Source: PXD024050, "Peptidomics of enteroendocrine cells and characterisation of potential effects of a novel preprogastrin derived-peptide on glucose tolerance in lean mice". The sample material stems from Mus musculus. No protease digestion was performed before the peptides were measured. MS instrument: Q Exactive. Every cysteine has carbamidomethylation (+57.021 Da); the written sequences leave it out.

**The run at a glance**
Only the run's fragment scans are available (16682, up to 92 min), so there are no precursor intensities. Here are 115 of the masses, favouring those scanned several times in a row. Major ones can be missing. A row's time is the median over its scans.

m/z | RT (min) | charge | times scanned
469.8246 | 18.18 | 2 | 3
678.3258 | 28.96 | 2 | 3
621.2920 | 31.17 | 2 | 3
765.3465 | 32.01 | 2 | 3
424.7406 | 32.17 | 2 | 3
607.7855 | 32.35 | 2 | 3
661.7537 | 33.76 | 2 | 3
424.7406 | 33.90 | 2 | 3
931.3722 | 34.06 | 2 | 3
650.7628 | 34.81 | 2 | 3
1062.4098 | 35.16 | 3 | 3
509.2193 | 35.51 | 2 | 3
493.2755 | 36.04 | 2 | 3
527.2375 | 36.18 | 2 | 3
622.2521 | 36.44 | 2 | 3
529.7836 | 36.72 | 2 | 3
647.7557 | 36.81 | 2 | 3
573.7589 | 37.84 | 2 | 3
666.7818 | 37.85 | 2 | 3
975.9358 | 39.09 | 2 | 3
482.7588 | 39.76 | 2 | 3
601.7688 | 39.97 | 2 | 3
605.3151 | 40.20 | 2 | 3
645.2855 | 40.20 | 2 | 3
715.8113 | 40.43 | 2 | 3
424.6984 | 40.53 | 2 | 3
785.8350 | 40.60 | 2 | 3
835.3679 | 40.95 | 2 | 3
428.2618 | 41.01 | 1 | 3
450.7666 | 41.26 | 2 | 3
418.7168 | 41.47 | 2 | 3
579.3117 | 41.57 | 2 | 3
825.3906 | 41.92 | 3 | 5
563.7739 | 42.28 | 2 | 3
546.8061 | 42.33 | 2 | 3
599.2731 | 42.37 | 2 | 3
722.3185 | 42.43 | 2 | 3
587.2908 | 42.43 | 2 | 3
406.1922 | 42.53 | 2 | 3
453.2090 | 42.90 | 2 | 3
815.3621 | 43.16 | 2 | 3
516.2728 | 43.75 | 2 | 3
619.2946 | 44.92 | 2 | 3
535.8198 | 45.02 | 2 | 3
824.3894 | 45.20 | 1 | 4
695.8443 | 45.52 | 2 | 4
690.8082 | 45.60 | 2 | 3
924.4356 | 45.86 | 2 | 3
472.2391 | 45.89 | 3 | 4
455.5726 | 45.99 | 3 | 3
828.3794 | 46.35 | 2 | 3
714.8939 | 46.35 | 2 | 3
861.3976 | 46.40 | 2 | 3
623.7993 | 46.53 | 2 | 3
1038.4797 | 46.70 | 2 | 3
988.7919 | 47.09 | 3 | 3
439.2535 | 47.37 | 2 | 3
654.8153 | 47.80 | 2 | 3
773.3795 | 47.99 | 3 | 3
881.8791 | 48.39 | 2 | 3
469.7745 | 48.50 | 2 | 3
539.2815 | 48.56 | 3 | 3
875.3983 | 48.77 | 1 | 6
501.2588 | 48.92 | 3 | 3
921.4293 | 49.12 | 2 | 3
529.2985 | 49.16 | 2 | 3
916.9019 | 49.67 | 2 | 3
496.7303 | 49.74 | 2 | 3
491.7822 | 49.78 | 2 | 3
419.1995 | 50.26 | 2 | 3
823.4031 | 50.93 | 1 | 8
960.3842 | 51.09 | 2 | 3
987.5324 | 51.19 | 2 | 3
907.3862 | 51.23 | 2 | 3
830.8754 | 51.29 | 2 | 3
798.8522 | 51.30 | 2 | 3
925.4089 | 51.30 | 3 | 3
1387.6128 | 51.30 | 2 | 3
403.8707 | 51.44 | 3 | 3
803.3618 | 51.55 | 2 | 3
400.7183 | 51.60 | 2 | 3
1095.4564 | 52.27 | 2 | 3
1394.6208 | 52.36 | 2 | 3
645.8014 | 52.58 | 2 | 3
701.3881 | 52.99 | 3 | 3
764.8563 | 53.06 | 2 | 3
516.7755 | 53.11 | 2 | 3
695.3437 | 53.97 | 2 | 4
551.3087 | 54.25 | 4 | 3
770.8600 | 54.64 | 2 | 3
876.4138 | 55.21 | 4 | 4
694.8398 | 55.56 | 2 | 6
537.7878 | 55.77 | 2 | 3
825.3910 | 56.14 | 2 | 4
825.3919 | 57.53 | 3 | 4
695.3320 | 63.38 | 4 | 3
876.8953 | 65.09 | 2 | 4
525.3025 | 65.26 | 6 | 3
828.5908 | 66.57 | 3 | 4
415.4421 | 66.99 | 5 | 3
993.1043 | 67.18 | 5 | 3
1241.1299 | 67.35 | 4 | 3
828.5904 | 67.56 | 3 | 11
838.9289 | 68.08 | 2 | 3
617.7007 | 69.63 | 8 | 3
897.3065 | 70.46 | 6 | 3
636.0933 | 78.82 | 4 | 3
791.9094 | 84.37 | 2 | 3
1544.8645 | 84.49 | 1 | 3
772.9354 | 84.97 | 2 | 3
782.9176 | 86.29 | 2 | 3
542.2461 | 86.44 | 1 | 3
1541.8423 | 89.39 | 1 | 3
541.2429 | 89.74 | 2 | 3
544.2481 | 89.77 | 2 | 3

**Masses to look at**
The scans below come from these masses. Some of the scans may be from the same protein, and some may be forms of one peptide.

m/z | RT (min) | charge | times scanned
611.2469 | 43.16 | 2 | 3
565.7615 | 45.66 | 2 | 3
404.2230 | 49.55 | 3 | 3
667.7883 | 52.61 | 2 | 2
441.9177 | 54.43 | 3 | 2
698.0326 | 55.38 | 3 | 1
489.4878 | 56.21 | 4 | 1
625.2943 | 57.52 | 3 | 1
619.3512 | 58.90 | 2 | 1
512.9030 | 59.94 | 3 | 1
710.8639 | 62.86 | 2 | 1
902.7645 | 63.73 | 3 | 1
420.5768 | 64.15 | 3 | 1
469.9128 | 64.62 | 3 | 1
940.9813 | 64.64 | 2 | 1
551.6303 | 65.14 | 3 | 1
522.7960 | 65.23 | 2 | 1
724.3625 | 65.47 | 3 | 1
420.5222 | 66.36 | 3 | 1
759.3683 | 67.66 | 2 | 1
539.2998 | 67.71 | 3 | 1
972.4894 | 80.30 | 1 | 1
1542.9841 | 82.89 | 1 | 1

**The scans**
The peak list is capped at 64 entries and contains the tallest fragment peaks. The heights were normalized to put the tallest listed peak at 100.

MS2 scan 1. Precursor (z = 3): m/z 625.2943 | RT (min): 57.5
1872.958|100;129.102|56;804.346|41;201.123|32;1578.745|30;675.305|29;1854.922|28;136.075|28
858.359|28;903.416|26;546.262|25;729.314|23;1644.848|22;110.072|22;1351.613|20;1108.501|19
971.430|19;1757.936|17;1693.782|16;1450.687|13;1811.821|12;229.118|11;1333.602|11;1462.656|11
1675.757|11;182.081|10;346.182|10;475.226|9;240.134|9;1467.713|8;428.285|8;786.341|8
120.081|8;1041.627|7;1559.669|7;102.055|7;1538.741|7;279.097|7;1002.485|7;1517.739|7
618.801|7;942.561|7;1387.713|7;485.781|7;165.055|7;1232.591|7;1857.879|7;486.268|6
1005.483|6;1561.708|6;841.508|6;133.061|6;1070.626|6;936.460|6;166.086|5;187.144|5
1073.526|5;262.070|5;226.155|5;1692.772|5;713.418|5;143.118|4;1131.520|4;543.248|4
Proposed peptide: (ac)-AASRDADEIHKDVQNY 99%
Protein: Arsenite methyltransferase (As3mt, Q91WU5)
Annotated peaks: 102.055 = imm E, 110.072 = imm H, 136.075 = imm Y, 182.081 = y1, 279.097 = y2-NH3, 543.248 = b5, 618.801 = b11++, 729.314 = b7, 858.359 = b8, 903.416 = y7, 971.430 = b9, 1108.501 = b10, 1333.602 = b12-H2O, 1351.613 = b12, 1450.687 = b13, 1561.708 = b14-NH3, 1578.745 = b14, 1675.757 = b15-NH3, 1692.772 = b15
Likely co-fragmented peptide: DLKEKKEVVEEAENGR, charge 3, m/z 625.00; its peaks: 229.118 = b2, 346.182 = y3, 475.226 = y4, 546.262 = y5, 675.305 = y6, 804.346 = y7, 1002.485 = y9, 1131.520 = y10, 1387.713 = y12, 1644.848 = y14, 1757.936 = y15

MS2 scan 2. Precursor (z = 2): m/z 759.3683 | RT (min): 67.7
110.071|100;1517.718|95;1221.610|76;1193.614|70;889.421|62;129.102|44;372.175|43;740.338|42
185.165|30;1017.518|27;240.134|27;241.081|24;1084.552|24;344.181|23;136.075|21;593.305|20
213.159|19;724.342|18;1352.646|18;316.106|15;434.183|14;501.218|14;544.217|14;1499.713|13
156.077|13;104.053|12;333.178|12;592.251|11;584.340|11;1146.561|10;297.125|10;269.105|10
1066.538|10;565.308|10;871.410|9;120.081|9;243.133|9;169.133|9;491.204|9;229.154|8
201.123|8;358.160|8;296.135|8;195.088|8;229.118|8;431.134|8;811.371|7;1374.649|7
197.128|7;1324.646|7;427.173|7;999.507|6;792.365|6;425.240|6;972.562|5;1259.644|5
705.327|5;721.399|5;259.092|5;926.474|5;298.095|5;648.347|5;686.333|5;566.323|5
Proposed peptide: (ac)-TDLEKPSITGHMF 99%
Protein: Amine oxidase [flavin-containing] A (Maoa, Q64133)
Annotated peaks: 104.053 = imm M, 110.071 = imm H, 120.081 = imm F, 195.088 = int. GH, 201.123 = int. SI, 229.118 = int. DL, 241.081 = b2-H2O, 243.133 = int. LE, 259.092 = b2, 269.105 = int. HM, 296.135 = int. TGH, 297.125 = y2, 344.181 = a3, 358.160 = int. DLE, 372.175 = b3, 427.173 = int. TGHM, 434.183 = y3, 491.204 = y4, 501.218 = b4, 592.251 = y5, 593.305 = int. PSITGH, 705.327 = y6, 792.365 = y7, 871.410 = y8-H2O, 889.421 = y8, 926.474 = b8, 999.507 = y9-H2O, 1017.518 = y9, 1066.538 = b10-H2O, 1084.552 = b10, 1146.561 = y10, 1193.614 = a11, 1221.610 = b11, 1259.644 = y11, 1324.646 = a12, 1352.646 = b12, 1374.649 = y12, 1517.718 = parent
Likely co-fragmented peptide: VIILNHPGQISAGYAPVLDCH, charge 3, m/z 758.73; its peaks: 156.077 = y1, 213.159 = b2, 316.106 = y2, 431.134 = y3, 544.217 = y4, 740.338 = y6, 811.371 = y7, 972.562 = b9

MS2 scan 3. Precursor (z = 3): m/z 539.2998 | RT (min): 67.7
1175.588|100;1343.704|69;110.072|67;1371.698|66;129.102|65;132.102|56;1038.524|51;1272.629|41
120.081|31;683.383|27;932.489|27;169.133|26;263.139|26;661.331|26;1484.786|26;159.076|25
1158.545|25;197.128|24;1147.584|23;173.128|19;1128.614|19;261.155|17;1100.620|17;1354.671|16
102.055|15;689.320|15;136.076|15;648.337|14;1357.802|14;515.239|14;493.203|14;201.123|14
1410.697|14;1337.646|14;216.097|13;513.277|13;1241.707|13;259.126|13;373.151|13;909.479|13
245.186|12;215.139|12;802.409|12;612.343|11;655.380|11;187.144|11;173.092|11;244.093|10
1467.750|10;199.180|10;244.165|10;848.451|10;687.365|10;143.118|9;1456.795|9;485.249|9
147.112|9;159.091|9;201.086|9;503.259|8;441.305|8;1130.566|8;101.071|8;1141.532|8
Proposed peptide: NELRVAPEEHPVLL 99%
Protein: Actin, cytoplasmic 1 (Actb, P60710) (or a close relative)
Annotated peaks: 102.055 = imm E, 110.072 = imm H, 132.102 = y1, 169.133 = int. PV-CO, 197.128 = int. PV, 216.097 = a2, 244.093 = b2, 245.186 = y2, 441.305 = y4, 493.203 = int. PEEH, 513.277 = b4, 612.343 = b5, 683.383 = b6, 689.320 = int. PEEHPV, 909.479 = b8, 1038.524 = b9, 1147.584 = a10, 1158.545 = b10-NH3, 1175.588 = b10, 1241.707 = y11-H2O, 1272.629 = b11, 1343.704 = a12, 1354.671 = b12-NH3, 1371.698 = b12, 1456.795 = a13, 1467.750 = b13-NH3, 1484.786 = b13

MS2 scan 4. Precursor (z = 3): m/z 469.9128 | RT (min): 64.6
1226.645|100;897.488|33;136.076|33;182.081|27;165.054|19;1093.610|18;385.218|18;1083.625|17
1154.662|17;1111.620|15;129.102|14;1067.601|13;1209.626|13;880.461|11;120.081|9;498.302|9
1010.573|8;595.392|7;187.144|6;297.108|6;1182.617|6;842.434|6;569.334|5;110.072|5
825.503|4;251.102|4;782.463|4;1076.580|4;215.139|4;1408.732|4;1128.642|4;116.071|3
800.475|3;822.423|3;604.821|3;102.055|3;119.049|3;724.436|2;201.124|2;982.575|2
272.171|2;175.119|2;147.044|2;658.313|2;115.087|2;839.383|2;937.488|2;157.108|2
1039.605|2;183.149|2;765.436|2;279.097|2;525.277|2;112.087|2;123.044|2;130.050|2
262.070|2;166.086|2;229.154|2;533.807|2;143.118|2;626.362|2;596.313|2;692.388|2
Proposed peptide: RLDLAGRDLTDY 99%
Protein: Actin, cytoplasmic 1 (Actb, P60710) (or a close relative)
Annotated peaks: 112.087 = imm R-NH3, 136.076 = imm Y, 182.081 = y1, 187.144 = int. LT-CO, 215.139 = int. LT, 279.097 = y2-H2O, 297.108 = y2, 385.218 = b3, 498.302 = b4, 569.334 = b5, 604.821 = b11-H2O++, 626.362 = b6, 765.436 = b7-NH3, 782.463 = b7, 839.383 = y7, 880.461 = b8-NH3, 897.488 = b8, 982.575 = a9, 1010.573 = b9, 1083.625 = a10, 1093.610 = b10-H2O, 1111.620 = b10, 1209.626 = b11-NH3, 1226.645 = b11

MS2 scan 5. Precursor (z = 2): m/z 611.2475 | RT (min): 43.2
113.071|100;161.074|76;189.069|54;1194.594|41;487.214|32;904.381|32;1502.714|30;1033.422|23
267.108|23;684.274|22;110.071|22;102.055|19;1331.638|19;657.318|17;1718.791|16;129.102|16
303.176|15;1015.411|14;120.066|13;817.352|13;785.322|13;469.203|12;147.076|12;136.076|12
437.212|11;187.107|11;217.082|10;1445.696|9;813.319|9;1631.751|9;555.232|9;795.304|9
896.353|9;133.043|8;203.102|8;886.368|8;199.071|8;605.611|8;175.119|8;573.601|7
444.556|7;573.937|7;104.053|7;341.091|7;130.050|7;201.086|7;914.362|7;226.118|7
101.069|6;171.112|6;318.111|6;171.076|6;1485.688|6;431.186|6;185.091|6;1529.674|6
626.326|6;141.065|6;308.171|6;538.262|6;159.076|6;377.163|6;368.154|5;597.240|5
Proposed peptide: GMESCGIHETT 99%
Protein: Actin, cytoplasmic 1 (Actb, P60710) (or a close relative)
Annotated peaks: 102.055 = y1-H2O, 104.053 = imm M, 110.071 = imm H, 120.066 = y1, 133.043 = imm C(cam), 161.074 = a2, 189.069 = b2, 203.102 = y2-H2O, 308.171 = int. GIH, 318.111 = b3, 368.154 = int. HET, 437.212 = int. GIHE, 469.203 = y4-H2O, 487.214 = y4, 657.318 = y6, 817.352 = y7, 886.368 = y8-H2O, 904.381 = y8, 1015.411 = y9-H2O, 1033.422 = y9

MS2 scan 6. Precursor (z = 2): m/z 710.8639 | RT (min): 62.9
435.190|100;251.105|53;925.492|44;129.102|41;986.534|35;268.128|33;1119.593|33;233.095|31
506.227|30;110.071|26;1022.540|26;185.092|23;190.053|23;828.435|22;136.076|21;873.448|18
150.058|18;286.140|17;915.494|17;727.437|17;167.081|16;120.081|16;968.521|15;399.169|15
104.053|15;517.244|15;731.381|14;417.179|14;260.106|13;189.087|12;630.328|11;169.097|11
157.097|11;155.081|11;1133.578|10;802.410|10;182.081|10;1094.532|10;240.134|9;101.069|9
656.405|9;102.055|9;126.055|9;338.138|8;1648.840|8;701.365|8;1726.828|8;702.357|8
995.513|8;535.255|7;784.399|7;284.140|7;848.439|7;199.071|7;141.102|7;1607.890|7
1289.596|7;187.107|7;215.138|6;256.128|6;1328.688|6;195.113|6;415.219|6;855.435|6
Proposed peptide: MQKEITALAPSTM 99%
Protein: Actin, cytoplasmic 1 (Actb, P60710) (or a close relative)
Annotated peaks: 102.055 = imm E, 104.053 = imm M, 150.058 = y1, 233.095 = y2-H2O, 251.105 = y2, 256.128 = int. APS, 260.106 = b2, 268.128 = int. PST-H2O, 286.140 = int. PST, 338.138 = y3, 415.219 = int. EITA, 417.179 = y4-H2O, 435.190 = y4, 506.227 = y5, 517.244 = b4, 630.328 = b5, 731.381 = b6, 784.399 = b7-H2O, 802.410 = b7, 915.494 = b8, 968.521 = b9-H2O, 986.534 = b9

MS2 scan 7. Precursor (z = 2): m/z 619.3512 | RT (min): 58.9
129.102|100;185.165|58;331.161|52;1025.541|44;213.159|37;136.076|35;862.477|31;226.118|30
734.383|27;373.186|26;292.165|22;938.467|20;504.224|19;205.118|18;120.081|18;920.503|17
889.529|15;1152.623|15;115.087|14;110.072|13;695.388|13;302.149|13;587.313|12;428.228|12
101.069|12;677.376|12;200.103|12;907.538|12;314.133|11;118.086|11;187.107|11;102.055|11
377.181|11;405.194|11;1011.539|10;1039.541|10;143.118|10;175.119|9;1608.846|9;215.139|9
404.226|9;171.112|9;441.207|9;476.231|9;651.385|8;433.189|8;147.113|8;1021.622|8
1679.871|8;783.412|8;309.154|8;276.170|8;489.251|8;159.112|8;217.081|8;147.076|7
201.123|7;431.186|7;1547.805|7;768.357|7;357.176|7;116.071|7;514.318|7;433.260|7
Proposed peptide: VLYKFKQPQS 99%
Protein: Amine oxidase [flavin-containing] A (Maoa, Q64133)
Annotated peaks: 101.069 = imm Q, 120.081 = imm F, 136.076 = imm Y, 185.165 = a2, 213.159 = b2, 217.081 = y2-NH3, 314.133 = y3-NH3, 331.161 = y3, 404.226 = int. FKQ, 441.207 = y4-H2O, 587.313 = y5, 651.385 = b5, 734.383 = y6, 862.477 = y7, 889.529 = b7-H2O, 907.538 = b7, 1025.541 = y8

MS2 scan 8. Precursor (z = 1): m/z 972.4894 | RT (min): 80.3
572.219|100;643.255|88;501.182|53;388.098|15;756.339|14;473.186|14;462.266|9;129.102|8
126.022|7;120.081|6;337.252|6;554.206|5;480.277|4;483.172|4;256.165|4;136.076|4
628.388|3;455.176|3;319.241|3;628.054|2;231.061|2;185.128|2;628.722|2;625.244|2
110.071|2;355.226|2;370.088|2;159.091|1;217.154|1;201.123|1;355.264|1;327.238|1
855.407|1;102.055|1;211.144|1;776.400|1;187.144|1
Proposed peptide: (ac)-DDDIAALVV 98%
Protein: Actin, cytoplasmic 1 (Actb, P60710)
Annotated peaks: 185.128 = int. IA, 217.154 = y2, 231.061 = int. DD, 256.165 = int. IAA, 388.098 = b3, 473.186 = a4, 483.172 = b4-H2O, 501.182 = b4, 554.206 = b5-H2O, 572.219 = b5, 625.244 = b6-H2O, 643.255 = b6, 756.339 = b7, 855.407 = b8

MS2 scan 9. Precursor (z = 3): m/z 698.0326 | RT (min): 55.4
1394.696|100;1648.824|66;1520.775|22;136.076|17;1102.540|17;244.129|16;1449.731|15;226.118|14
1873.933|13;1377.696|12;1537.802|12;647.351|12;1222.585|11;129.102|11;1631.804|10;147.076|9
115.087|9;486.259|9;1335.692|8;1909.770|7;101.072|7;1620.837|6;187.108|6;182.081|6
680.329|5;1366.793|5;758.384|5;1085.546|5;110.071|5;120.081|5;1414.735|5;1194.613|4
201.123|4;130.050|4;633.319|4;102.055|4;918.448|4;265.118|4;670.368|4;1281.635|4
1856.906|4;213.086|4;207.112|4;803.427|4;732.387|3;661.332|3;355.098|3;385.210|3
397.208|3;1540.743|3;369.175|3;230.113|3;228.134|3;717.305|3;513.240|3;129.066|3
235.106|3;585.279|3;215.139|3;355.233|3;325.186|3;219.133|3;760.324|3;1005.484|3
Proposed peptide: YAAGVRNPQQHLNAQPQVT 90%
Protein: Polyadenylate-binding protein 1 (Pabpc1, P29341)
Annotated peaks: 101.072 = imm Q, 102.055 = y1-H2O, 110.071 = imm H, 136.076 = imm Y, 201.123 = y2-H2O, 207.112 = a2, 219.133 = y2, 228.134 = int. AGV, 235.106 = b2, 325.186 = int. PQV, 732.387 = b7, 1085.546 = b10, 1194.613 = a11, 1222.585 = b11, 1335.692 = b12, 1449.731 = b13, 1520.775 = b14, 1620.837 = a15, 1631.804 = b15-NH3, 1648.824 = b15, 1856.906 = b17-NH3, 1873.933 = b17

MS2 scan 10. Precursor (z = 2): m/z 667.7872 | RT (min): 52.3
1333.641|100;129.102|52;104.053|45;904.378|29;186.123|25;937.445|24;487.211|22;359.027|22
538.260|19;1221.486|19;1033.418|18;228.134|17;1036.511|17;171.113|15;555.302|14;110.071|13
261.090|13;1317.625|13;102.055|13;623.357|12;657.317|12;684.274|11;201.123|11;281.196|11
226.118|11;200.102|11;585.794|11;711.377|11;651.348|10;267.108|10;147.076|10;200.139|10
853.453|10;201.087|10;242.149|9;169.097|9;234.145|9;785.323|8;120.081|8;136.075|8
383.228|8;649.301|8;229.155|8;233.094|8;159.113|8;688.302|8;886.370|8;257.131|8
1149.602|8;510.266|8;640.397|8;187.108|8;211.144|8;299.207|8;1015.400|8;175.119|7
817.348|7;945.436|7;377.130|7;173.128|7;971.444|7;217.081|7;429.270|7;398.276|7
Against scan 5, this peptide measures about 113.08 Da heavier. The peaks in common include scan 5's y4, y6, y7, y8 and y9.
Proposed peptide: LGMESCGIHETT 99%
Protein: Actin, cytoplasmic 1 (Actb, P60710) (or a close relative)
Annotated peaks: 102.055 = y1-H2O, 104.053 = imm M, 110.071 = imm H, 171.113 = b2, 487.211 = y4, 657.317 = y6, 817.348 = y7, 886.370 = y8-H2O, 904.378 = y8, 1015.400 = y9-H2O, 1033.418 = y9, 1221.486 = y11

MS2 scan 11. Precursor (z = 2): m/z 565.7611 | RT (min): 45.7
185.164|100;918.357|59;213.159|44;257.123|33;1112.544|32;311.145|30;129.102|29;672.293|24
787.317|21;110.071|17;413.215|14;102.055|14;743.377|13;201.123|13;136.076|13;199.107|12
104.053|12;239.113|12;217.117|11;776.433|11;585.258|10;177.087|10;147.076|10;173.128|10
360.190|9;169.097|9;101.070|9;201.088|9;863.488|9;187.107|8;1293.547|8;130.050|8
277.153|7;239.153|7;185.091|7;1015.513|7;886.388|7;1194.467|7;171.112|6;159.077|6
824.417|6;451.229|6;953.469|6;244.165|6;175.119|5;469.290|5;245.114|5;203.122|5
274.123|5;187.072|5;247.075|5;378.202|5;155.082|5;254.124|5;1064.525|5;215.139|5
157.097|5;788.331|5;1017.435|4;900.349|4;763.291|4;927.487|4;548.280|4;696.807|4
Proposed peptide: IVMDSGDGVTH 99%
Protein: Actin, cytoplasmic 1 (Actb, P60710) (or a close relative)
Annotated peaks: 104.053 = imm M, 110.071 = imm H, 129.102 = int. GV-CO, 157.097 = int. GV, 173.128 = int. VT-CO, 185.164 = a2, 201.123 = int. VT, 213.159 = b2, 239.113 = y2-H2O, 247.075 = int. MD, 257.123 = y2, 413.215 = y4, 585.258 = y6, 672.293 = y7, 787.317 = y8, 900.349 = y9-H2O, 918.357 = y9, 1017.435 = y10

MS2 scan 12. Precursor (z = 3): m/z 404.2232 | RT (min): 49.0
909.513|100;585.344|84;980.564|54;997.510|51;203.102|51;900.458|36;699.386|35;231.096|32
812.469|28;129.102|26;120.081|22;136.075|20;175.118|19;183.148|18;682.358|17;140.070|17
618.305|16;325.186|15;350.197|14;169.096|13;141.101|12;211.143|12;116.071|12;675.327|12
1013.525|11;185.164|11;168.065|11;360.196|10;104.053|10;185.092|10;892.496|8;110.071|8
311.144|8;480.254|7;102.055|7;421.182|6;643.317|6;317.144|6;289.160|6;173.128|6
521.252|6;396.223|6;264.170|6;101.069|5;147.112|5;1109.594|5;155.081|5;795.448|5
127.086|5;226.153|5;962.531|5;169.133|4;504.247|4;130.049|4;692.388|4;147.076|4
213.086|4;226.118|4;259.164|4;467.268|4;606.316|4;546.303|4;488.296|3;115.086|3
Proposed peptide: TEAPLNPKANR 99%
Protein: Actin, cytoplasmic 1 (Actb, P60710) (or a close relative)
Annotated peaks: 102.055 = imm E, 141.101 = int. AP-CO, 169.096 = int. AP, 175.118 = y1, 183.148 = int. PL-CO, 203.102 = a2, 211.143 = int. PL, 213.086 = b2-H2O, 226.153 = int. PK, 231.096 = b2, 289.160 = y2, 325.186 = int. PLN, 350.197 = y6++, 360.196 = y3, 396.223 = int. APLN, 488.296 = y4, 546.303 = y10-H2O++, 585.344 = y5, 682.358 = y6-NH3, 699.386 = y6, 795.448 = y7-NH3, 812.469 = y7, 892.496 = y8-NH3, 980.564 = y9, 1109.594 = y10

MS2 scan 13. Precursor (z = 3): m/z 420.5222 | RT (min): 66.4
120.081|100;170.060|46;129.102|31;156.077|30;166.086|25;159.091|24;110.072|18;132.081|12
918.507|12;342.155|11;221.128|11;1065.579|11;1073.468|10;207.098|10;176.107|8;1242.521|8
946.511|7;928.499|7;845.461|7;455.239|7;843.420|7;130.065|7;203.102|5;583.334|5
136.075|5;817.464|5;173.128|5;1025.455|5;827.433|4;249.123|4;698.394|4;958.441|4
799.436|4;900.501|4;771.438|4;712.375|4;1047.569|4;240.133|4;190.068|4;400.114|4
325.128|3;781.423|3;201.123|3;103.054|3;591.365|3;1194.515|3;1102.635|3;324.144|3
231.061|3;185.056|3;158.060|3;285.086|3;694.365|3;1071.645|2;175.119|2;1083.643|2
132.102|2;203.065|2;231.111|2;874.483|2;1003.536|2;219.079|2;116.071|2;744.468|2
Proposed peptide: WDDMEKIWH 99%
Protein: Actin, cytoplasmic 1 (Actb, P60710) (or a close relative)
Annotated peaks: 110.072 = imm H, 156.077 = y1, 159.091 = imm W, 324.144 = y2-H2O, 342.155 = y2, 455.239 = y3, 583.334 = y4, 694.365 = y5-H2O, 712.375 = y5, 843.420 = y6, 958.441 = y7, 1073.468 = y8

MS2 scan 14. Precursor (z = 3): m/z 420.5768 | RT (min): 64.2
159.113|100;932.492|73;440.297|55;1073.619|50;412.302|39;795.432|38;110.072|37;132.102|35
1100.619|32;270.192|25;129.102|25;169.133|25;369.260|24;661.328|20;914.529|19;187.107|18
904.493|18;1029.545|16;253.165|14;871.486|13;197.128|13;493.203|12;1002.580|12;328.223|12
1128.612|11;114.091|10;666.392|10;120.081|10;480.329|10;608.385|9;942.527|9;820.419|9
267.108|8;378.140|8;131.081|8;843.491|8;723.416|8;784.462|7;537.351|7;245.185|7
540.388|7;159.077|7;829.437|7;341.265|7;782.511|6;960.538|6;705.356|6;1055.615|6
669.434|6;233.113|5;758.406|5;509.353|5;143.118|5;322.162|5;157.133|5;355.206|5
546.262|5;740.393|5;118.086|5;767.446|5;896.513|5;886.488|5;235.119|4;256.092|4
Proposed peptide: LRVAPEEHPVL 99%
Protein: Actin, cytoplasmic 1 (Actb, P60710) (or a close relative)
Annotated peaks: 110.072 = imm H, 114.091 = y1-H2O, 132.102 = y1, 253.165 = b2-NH3, 270.192 = b2, 328.223 = y3, 341.265 = a3, 369.260 = b3, 412.302 = a4, 440.297 = b4, 493.203 = int. PEEH, 509.353 = a5, 537.351 = b5, 666.392 = b6, 705.356 = y6-H2O, 795.432 = b7, 820.419 = y7, 904.493 = a8, 932.492 = b8, 1029.545 = b9, 1100.619 = a10, 1128.612 = b10

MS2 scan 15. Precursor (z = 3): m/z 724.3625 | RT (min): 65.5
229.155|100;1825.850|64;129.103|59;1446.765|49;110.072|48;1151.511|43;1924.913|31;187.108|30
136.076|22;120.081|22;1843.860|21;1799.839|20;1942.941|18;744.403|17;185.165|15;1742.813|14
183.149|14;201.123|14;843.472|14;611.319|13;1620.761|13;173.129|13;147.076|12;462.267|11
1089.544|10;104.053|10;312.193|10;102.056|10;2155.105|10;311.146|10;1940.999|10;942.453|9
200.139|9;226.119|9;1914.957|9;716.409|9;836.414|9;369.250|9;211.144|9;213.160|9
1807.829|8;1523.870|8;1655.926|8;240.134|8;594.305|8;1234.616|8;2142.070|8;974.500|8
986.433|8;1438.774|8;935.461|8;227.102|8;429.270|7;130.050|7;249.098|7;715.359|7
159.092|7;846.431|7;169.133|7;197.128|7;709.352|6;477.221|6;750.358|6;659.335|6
Proposed peptide: ASGRTTGIVMDSGDGVTHTVPI 90%
Protein: Actin, cytoplasmic 1 (Actb, P60710) (or a close relative)
Annotated peaks: 104.053 = imm M, 110.072 = imm H, 211.144 = y2-H2O, 229.155 = y2, 429.270 = y4, 716.409 = a8, 744.403 = b8, 843.472 = b9, 974.500 = b10, 1089.544 = b11, 1742.813 = b18, 1825.850 = b19-H2O, 1843.860 = b19, 1924.913 = b20-H2O, 1942.941 = b20

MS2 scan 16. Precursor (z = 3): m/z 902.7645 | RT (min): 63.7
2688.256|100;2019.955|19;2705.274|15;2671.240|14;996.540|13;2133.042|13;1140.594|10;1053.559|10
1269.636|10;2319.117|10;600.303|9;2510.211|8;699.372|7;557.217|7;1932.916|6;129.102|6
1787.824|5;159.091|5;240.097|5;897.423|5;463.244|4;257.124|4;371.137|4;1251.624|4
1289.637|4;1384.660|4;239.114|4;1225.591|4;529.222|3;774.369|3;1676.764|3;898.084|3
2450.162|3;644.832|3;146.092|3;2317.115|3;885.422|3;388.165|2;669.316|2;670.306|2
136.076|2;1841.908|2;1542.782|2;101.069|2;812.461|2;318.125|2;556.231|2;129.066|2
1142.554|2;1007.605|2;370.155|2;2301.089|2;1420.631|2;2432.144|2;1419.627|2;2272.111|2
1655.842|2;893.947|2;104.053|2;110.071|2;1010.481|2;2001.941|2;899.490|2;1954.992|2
Proposed peptide: QQMWISKQEYDESGPSIVHRKC 99%
Protein: Actin, cytoplasmic 1 (Actb, P60710) (or a close relative)
Annotated peaks: 101.069 = a1, 104.053 = imm M, 110.071 = imm H, 136.076 = imm Y, 159.091 = imm W, 239.114 = b2-H2O, 240.097 = b2-NH3, 257.124 = b2, 318.125 = int. MW, 370.155 = b3-H2O, 371.137 = b3-NH3, 388.165 = b3, 463.244 = y3, 556.231 = b4-H2O, 557.217 = b4-NH3, 600.303 = y4, 669.316 = b5-H2O, 670.306 = b5-NH3, 699.372 = y5, 812.461 = y6, 885.422 = b7-NH3, 899.490 = y7, 996.540 = y8, 1010.481 = y17++, 1053.559 = y9, 1140.594 = y10, 1225.591 = y20++, 1251.624 = y11-H2O, 1269.636 = y11, 1384.660 = y12, 1419.627 = b11-H2O, 1420.631 = b11-NH3, 1676.764 = y14, 1932.916 = y16, 2001.941 = y17-H2O, 2019.955 = y17, 2133.042 = y18, 2301.089 = y19-H2O, 2319.117 = y19, 2432.144 = y20-H2O, 2450.162 = y20, 2510.211 = b21-H2O

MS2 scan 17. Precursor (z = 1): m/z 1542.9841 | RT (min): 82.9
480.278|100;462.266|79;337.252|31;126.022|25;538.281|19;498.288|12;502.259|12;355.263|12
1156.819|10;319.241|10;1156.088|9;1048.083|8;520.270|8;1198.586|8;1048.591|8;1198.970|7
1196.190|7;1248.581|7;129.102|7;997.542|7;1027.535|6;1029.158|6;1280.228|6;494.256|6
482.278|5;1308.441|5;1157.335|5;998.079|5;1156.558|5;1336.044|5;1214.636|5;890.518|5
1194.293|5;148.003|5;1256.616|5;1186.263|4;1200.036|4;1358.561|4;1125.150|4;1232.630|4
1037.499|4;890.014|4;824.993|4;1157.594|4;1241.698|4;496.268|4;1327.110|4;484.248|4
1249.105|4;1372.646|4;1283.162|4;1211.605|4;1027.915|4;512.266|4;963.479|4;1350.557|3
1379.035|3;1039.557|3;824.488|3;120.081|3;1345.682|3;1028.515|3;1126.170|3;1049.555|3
Proposed peptide: ILKAKRQPKKVSF 45%
Protein: PRAME like 6 (Pramel6, Q810Y9), if the peptide is right
Annotated peaks: 120.081 = imm F, 355.263 = b3, 480.278 = y4

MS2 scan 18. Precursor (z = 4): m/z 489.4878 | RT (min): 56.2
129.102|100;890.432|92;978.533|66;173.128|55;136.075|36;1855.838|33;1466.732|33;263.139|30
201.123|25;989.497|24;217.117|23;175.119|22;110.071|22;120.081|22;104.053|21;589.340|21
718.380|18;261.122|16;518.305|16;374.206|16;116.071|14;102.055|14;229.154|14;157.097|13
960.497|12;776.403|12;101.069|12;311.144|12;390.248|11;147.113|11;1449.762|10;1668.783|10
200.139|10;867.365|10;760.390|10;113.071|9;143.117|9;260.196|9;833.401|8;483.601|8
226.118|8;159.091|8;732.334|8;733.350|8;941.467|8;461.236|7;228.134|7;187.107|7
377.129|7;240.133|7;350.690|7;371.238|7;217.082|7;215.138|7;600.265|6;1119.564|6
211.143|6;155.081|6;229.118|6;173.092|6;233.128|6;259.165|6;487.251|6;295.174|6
Proposed peptide: VGMGQKDSYVGDEAQSKR 99%
Protein: Actin, cytoplasmic 1 (Actb, P60710) (or a close relative)
Annotated peaks: 102.055 = imm E, 104.053 = imm M, 129.102 = a2, 136.075 = imm Y, 157.097 = b2, 175.119 = y1, 240.133 = y6+++, 263.139 = int. YV, 295.174 = y5++, 350.690 = y6-H2O++, 390.248 = y3, 518.305 = y4, 589.340 = y5, 718.380 = y6, 733.350 = y13-NH3++, 833.401 = y7, 890.432 = y8, 989.497 = y9, 1855.838 = y17

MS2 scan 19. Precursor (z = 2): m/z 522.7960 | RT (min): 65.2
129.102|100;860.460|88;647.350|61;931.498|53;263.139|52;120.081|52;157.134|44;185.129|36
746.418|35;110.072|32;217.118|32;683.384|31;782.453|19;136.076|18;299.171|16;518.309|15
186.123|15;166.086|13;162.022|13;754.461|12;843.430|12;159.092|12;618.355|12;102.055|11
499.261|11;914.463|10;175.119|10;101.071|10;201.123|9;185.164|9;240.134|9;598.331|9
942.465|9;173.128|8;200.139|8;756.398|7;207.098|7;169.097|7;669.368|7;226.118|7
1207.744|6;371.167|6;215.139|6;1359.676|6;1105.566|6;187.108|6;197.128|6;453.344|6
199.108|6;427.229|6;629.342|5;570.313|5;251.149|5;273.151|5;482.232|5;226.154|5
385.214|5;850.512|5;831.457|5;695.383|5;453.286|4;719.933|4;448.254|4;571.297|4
Proposed peptide: IANVERVPF 99%
Protein: Gelsolin (Gsn, P13020)
Annotated peaks: 102.055 = imm E, 120.081 = imm F, 157.134 = a2, 166.086 = y1, 185.129 = b2, 197.128 = int. VP, 263.139 = y2, 299.171 = b3, 499.261 = int. NVER, 518.309 = y4, 629.342 = y5-H2O, 647.350 = y5, 683.384 = b6, 746.418 = y6, 754.461 = a7, 782.453 = b7, 843.430 = y7-NH3, 860.460 = y7, 931.498 = y8

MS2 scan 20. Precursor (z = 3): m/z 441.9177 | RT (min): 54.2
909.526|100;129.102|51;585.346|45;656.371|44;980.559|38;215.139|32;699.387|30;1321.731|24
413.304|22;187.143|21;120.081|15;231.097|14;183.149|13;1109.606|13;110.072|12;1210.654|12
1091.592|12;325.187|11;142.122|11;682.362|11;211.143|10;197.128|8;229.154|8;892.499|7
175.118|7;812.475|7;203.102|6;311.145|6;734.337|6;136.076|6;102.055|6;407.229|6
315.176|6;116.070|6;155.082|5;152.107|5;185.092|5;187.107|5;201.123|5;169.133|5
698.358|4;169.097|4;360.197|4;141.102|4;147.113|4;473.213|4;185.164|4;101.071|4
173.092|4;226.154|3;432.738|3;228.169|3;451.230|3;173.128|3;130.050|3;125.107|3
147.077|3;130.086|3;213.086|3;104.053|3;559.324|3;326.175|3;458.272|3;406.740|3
Relative to scan 12, the neutral mass is about 113.08 Da heavier. Shared peaks include that scan's y1, y3, y5, y6, y7, y9 and y10. Moved by the same mass, divided by the ion's charge: that scan's y6++ to 406.740 (y7++ here).
Proposed peptide: LTEAPLNPKANR 99%
Protein: Actin, cytoplasmic 1 (Actb, P60710) (or a close relative)
Annotated peaks: 102.055 = imm E, 141.102 = int. AP-CO, 169.097 = int. AP, 175.118 = y1, 183.149 = int. PL-CO, 187.143 = a2, 197.128 = b2-H2O, 203.102 = int. TE-CO, 211.143 = int. PL, 213.086 = int. TE-H2O, 215.139 = b2, 226.154 = int. PK, 231.097 = int. TE, 325.187 = int. PLN, 360.197 = y3, 406.740 = y7++, 585.346 = y5, 682.362 = y6-NH3, 699.387 = y6, 812.475 = y7, 892.499 = y8-NH3, 909.526 = y8, 980.559 = y9, 1091.592 = y10-H2O, 1109.606 = y10, 1210.654 = y11

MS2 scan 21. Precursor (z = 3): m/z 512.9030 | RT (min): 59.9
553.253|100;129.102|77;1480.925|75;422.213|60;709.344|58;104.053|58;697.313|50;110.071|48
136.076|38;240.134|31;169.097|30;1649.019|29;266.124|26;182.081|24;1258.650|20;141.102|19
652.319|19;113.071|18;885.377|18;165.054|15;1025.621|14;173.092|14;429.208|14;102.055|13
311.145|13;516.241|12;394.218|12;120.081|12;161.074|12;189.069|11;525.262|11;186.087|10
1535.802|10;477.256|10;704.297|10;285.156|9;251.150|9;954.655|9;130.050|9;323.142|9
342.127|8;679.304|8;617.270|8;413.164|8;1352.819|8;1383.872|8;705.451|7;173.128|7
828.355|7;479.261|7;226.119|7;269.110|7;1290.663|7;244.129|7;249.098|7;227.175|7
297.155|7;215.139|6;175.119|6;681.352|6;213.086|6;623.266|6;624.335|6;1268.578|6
Proposed peptide: HQGVMVGMGQKDSY 99%
Protein: Actin, cytoplasmic 1 (Actb, P60710) (or a close relative)
Annotated peaks: 104.053 = imm M, 110.071 = imm H, 136.076 = imm Y, 161.074 = int. GM-CO, 182.081 = y1, 186.087 = int. QG, 189.069 = int. GM, 244.129 = int. KD, 249.098 = b2-NH3, 266.124 = b2, 269.110 = y2, 285.156 = int. QGV, 323.142 = b3, 394.218 = a4, 422.213 = b4, 429.208 = int. GQKD, 525.262 = a5, 553.253 = b5, 623.266 = y5-NH3, 652.319 = b6, 679.304 = y6-H2O, 681.352 = a7, 697.313 = y6, 709.344 = b7, 828.355 = y7, 885.377 = y8, 1268.578 = b12

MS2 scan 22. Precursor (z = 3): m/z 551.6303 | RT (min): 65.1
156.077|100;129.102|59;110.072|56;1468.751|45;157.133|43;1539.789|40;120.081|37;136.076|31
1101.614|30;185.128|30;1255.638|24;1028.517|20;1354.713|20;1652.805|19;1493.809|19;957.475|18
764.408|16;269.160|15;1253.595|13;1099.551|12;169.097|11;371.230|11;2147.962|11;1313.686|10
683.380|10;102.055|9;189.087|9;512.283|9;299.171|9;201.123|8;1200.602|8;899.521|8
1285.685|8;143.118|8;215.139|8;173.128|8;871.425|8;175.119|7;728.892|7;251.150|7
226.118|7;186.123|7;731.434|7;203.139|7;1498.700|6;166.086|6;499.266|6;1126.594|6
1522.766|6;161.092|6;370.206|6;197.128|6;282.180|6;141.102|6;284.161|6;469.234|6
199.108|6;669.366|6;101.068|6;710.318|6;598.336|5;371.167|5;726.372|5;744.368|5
Compared with scan 19, this peptide measures about 608.29 Da heavier. The peaks in common include scan 19's b2, b3 and b6. Shifted by that mass: scan 19's y2 to 871.425 (y8 here), y4 to 1126.594 (y10 here), y5 to 1255.638 (y11 here), y6 to 1354.713 (y12 here), y7 to 1468.751 (y13 here).
Proposed peptide: IANVERVPFDAATLH 99%
Protein: Gelsolin (Gsn, P13020)
Annotated peaks: 102.055 = imm E, 110.072 = imm H, 120.081 = imm F, 156.077 = y1, 157.133 = a2, 185.128 = b2, 197.128 = int. VP, 215.139 = int. TL, 251.150 = y2-H2O, 269.160 = y2, 299.171 = b3, 370.206 = y3, 512.283 = y5, 683.380 = b6, 726.372 = y13-NH3++, 871.425 = y8, 1126.594 = y10, 1255.638 = y11, 1354.713 = y12, 1468.751 = y13, 1522.766 = y14-NH3, 1539.789 = y14

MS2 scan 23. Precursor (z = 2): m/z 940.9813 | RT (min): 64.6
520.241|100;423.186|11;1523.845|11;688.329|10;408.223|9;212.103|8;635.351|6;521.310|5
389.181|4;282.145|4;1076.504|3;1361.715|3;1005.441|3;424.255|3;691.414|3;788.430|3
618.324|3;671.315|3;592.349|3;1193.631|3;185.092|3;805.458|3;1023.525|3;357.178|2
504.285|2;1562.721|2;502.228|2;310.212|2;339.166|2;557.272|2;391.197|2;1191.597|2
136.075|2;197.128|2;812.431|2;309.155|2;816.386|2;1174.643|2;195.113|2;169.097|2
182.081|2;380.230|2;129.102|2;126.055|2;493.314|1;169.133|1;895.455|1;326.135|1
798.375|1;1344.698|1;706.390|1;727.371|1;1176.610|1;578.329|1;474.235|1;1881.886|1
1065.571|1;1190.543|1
Proposed peptide: AVPNPVINPYQPAPPSGY 99%
Protein: Polyadenylate-binding protein 1 (Pabpc1, P29341)
Annotated peaks: 136.075 = imm Y, 169.097 = int. PA, 169.133 = int. VP-CO, 182.081 = y1, 185.092 = int. PS, 195.113 = int. PP, 197.128 = int. VP, 212.103 = int. PN, 282.145 = int. PPS, 309.155 = int. PNP, 310.212 = int. PVI, 326.135 = y3, 339.166 = int. PPSG, 389.181 = int. PYQ, 408.223 = int. VPNP, 423.186 = y4, 424.255 = int. NPVI, 502.228 = y5-H2O, 520.241 = y5, 521.310 = int. PNPVI, 557.272 = int. PYQPA, 578.329 = b6, 635.351 = int. PNPVIN, 688.329 = y7, 691.414 = b7, 788.430 = b8-NH3, 798.375 = y8-H2O, 805.458 = b8, 816.386 = y8, 1065.571 = b10, 1076.504 = y10, 1176.610 = b11-NH3, 1190.543 = y11, 1193.631 = b11, 1344.698 = b13-NH3, 1361.715 = b13

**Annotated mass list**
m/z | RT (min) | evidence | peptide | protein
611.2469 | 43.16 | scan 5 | GMESCGIHETT | Actb (or a close relative)
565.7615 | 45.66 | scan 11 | IVMDSGDGVTH | Actb (or a close relative)
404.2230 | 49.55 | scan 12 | TEAPLNPKANR | Actb (or a close relative)
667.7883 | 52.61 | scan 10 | LGMESCGIHETT | Actb (or a close relative)
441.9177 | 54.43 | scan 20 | LTEAPLNPKANR | Actb (or a close relative)
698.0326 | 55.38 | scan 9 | YAAGVRNPQQHLNAQPQVT | Pabpc1
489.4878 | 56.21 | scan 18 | VGMGQKDSYVGDEAQSKR | Actb (or a close relative)
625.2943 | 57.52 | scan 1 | (ac)-AASRDADEIHKDVQNY | As3mt
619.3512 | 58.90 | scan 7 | VLYKFKQPQS | Maoa
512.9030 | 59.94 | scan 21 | HQGVMVGMGQKDSY | Actb (or a close relative)
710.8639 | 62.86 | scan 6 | MQKEITALAPSTM | Actb (or a close relative)
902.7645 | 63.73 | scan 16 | QQMWISKQEYDESGPSIVHRKC | Actb (or a close relative)
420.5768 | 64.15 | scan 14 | LRVAPEEHPVL | Actb (or a close relative)
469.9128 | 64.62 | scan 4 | RLDLAGRDLTDY | Actb (or a close relative)
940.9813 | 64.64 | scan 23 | AVPNPVINPYQPAPPSGY | Pabpc1
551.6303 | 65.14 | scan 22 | IANVERVPFDAATLH | Gsn
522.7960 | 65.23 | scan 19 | IANVERVPF | Gsn
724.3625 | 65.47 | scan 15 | ASGRTTGIVMDSGDGVTHTVPI | Actb (or a close relative)
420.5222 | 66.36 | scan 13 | WDDMEKIWH | Actb (or a close relative)
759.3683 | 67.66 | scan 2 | (ac)-TDLEKPSITGHMF | Maoa
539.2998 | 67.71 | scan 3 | NELRVAPEEHPVLL | Actb (or a close relative)
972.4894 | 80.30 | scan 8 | (ac)-DDDIAALVV | Actb
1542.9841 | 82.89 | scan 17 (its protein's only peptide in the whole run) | ILKAKRQPKKVSF (only a guess) | Pramel6, if the peptide is right (rests on one peptide)

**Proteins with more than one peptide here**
- Scans 2 and 7: 2 peptides of Amine oxidase [flavin-containing] A (Maoa, Q64133). These scans cover residues 2-14 and 517-526 of its 526 residues.
- Scans 3, 4, 5, 6, 8, 10, 11, 12, 13, 14, 15, 16, 18, 20 and 21: 15 peptides of Actin, cytoplasmic 1 (Actb, P60710). These scans cover residues 2-10, 40-62, 79-87, 92-116, 144-165, 177-188, 267-278, 313-325 and 353-374 of its 375 residues. 14 of the peptides could also come from a close relative.
- Scans 9 and 23: 2 peptides of Polyadenylate-binding protein 1 (Pabpc1, P29341). These scans cover residues 391-408 and 513-531 of its 636 residues.
- Scans 19 and 22: 2 peptides of Gelsolin (Gsn, P13020). These scans cover residues 412-426 of its 780 residues.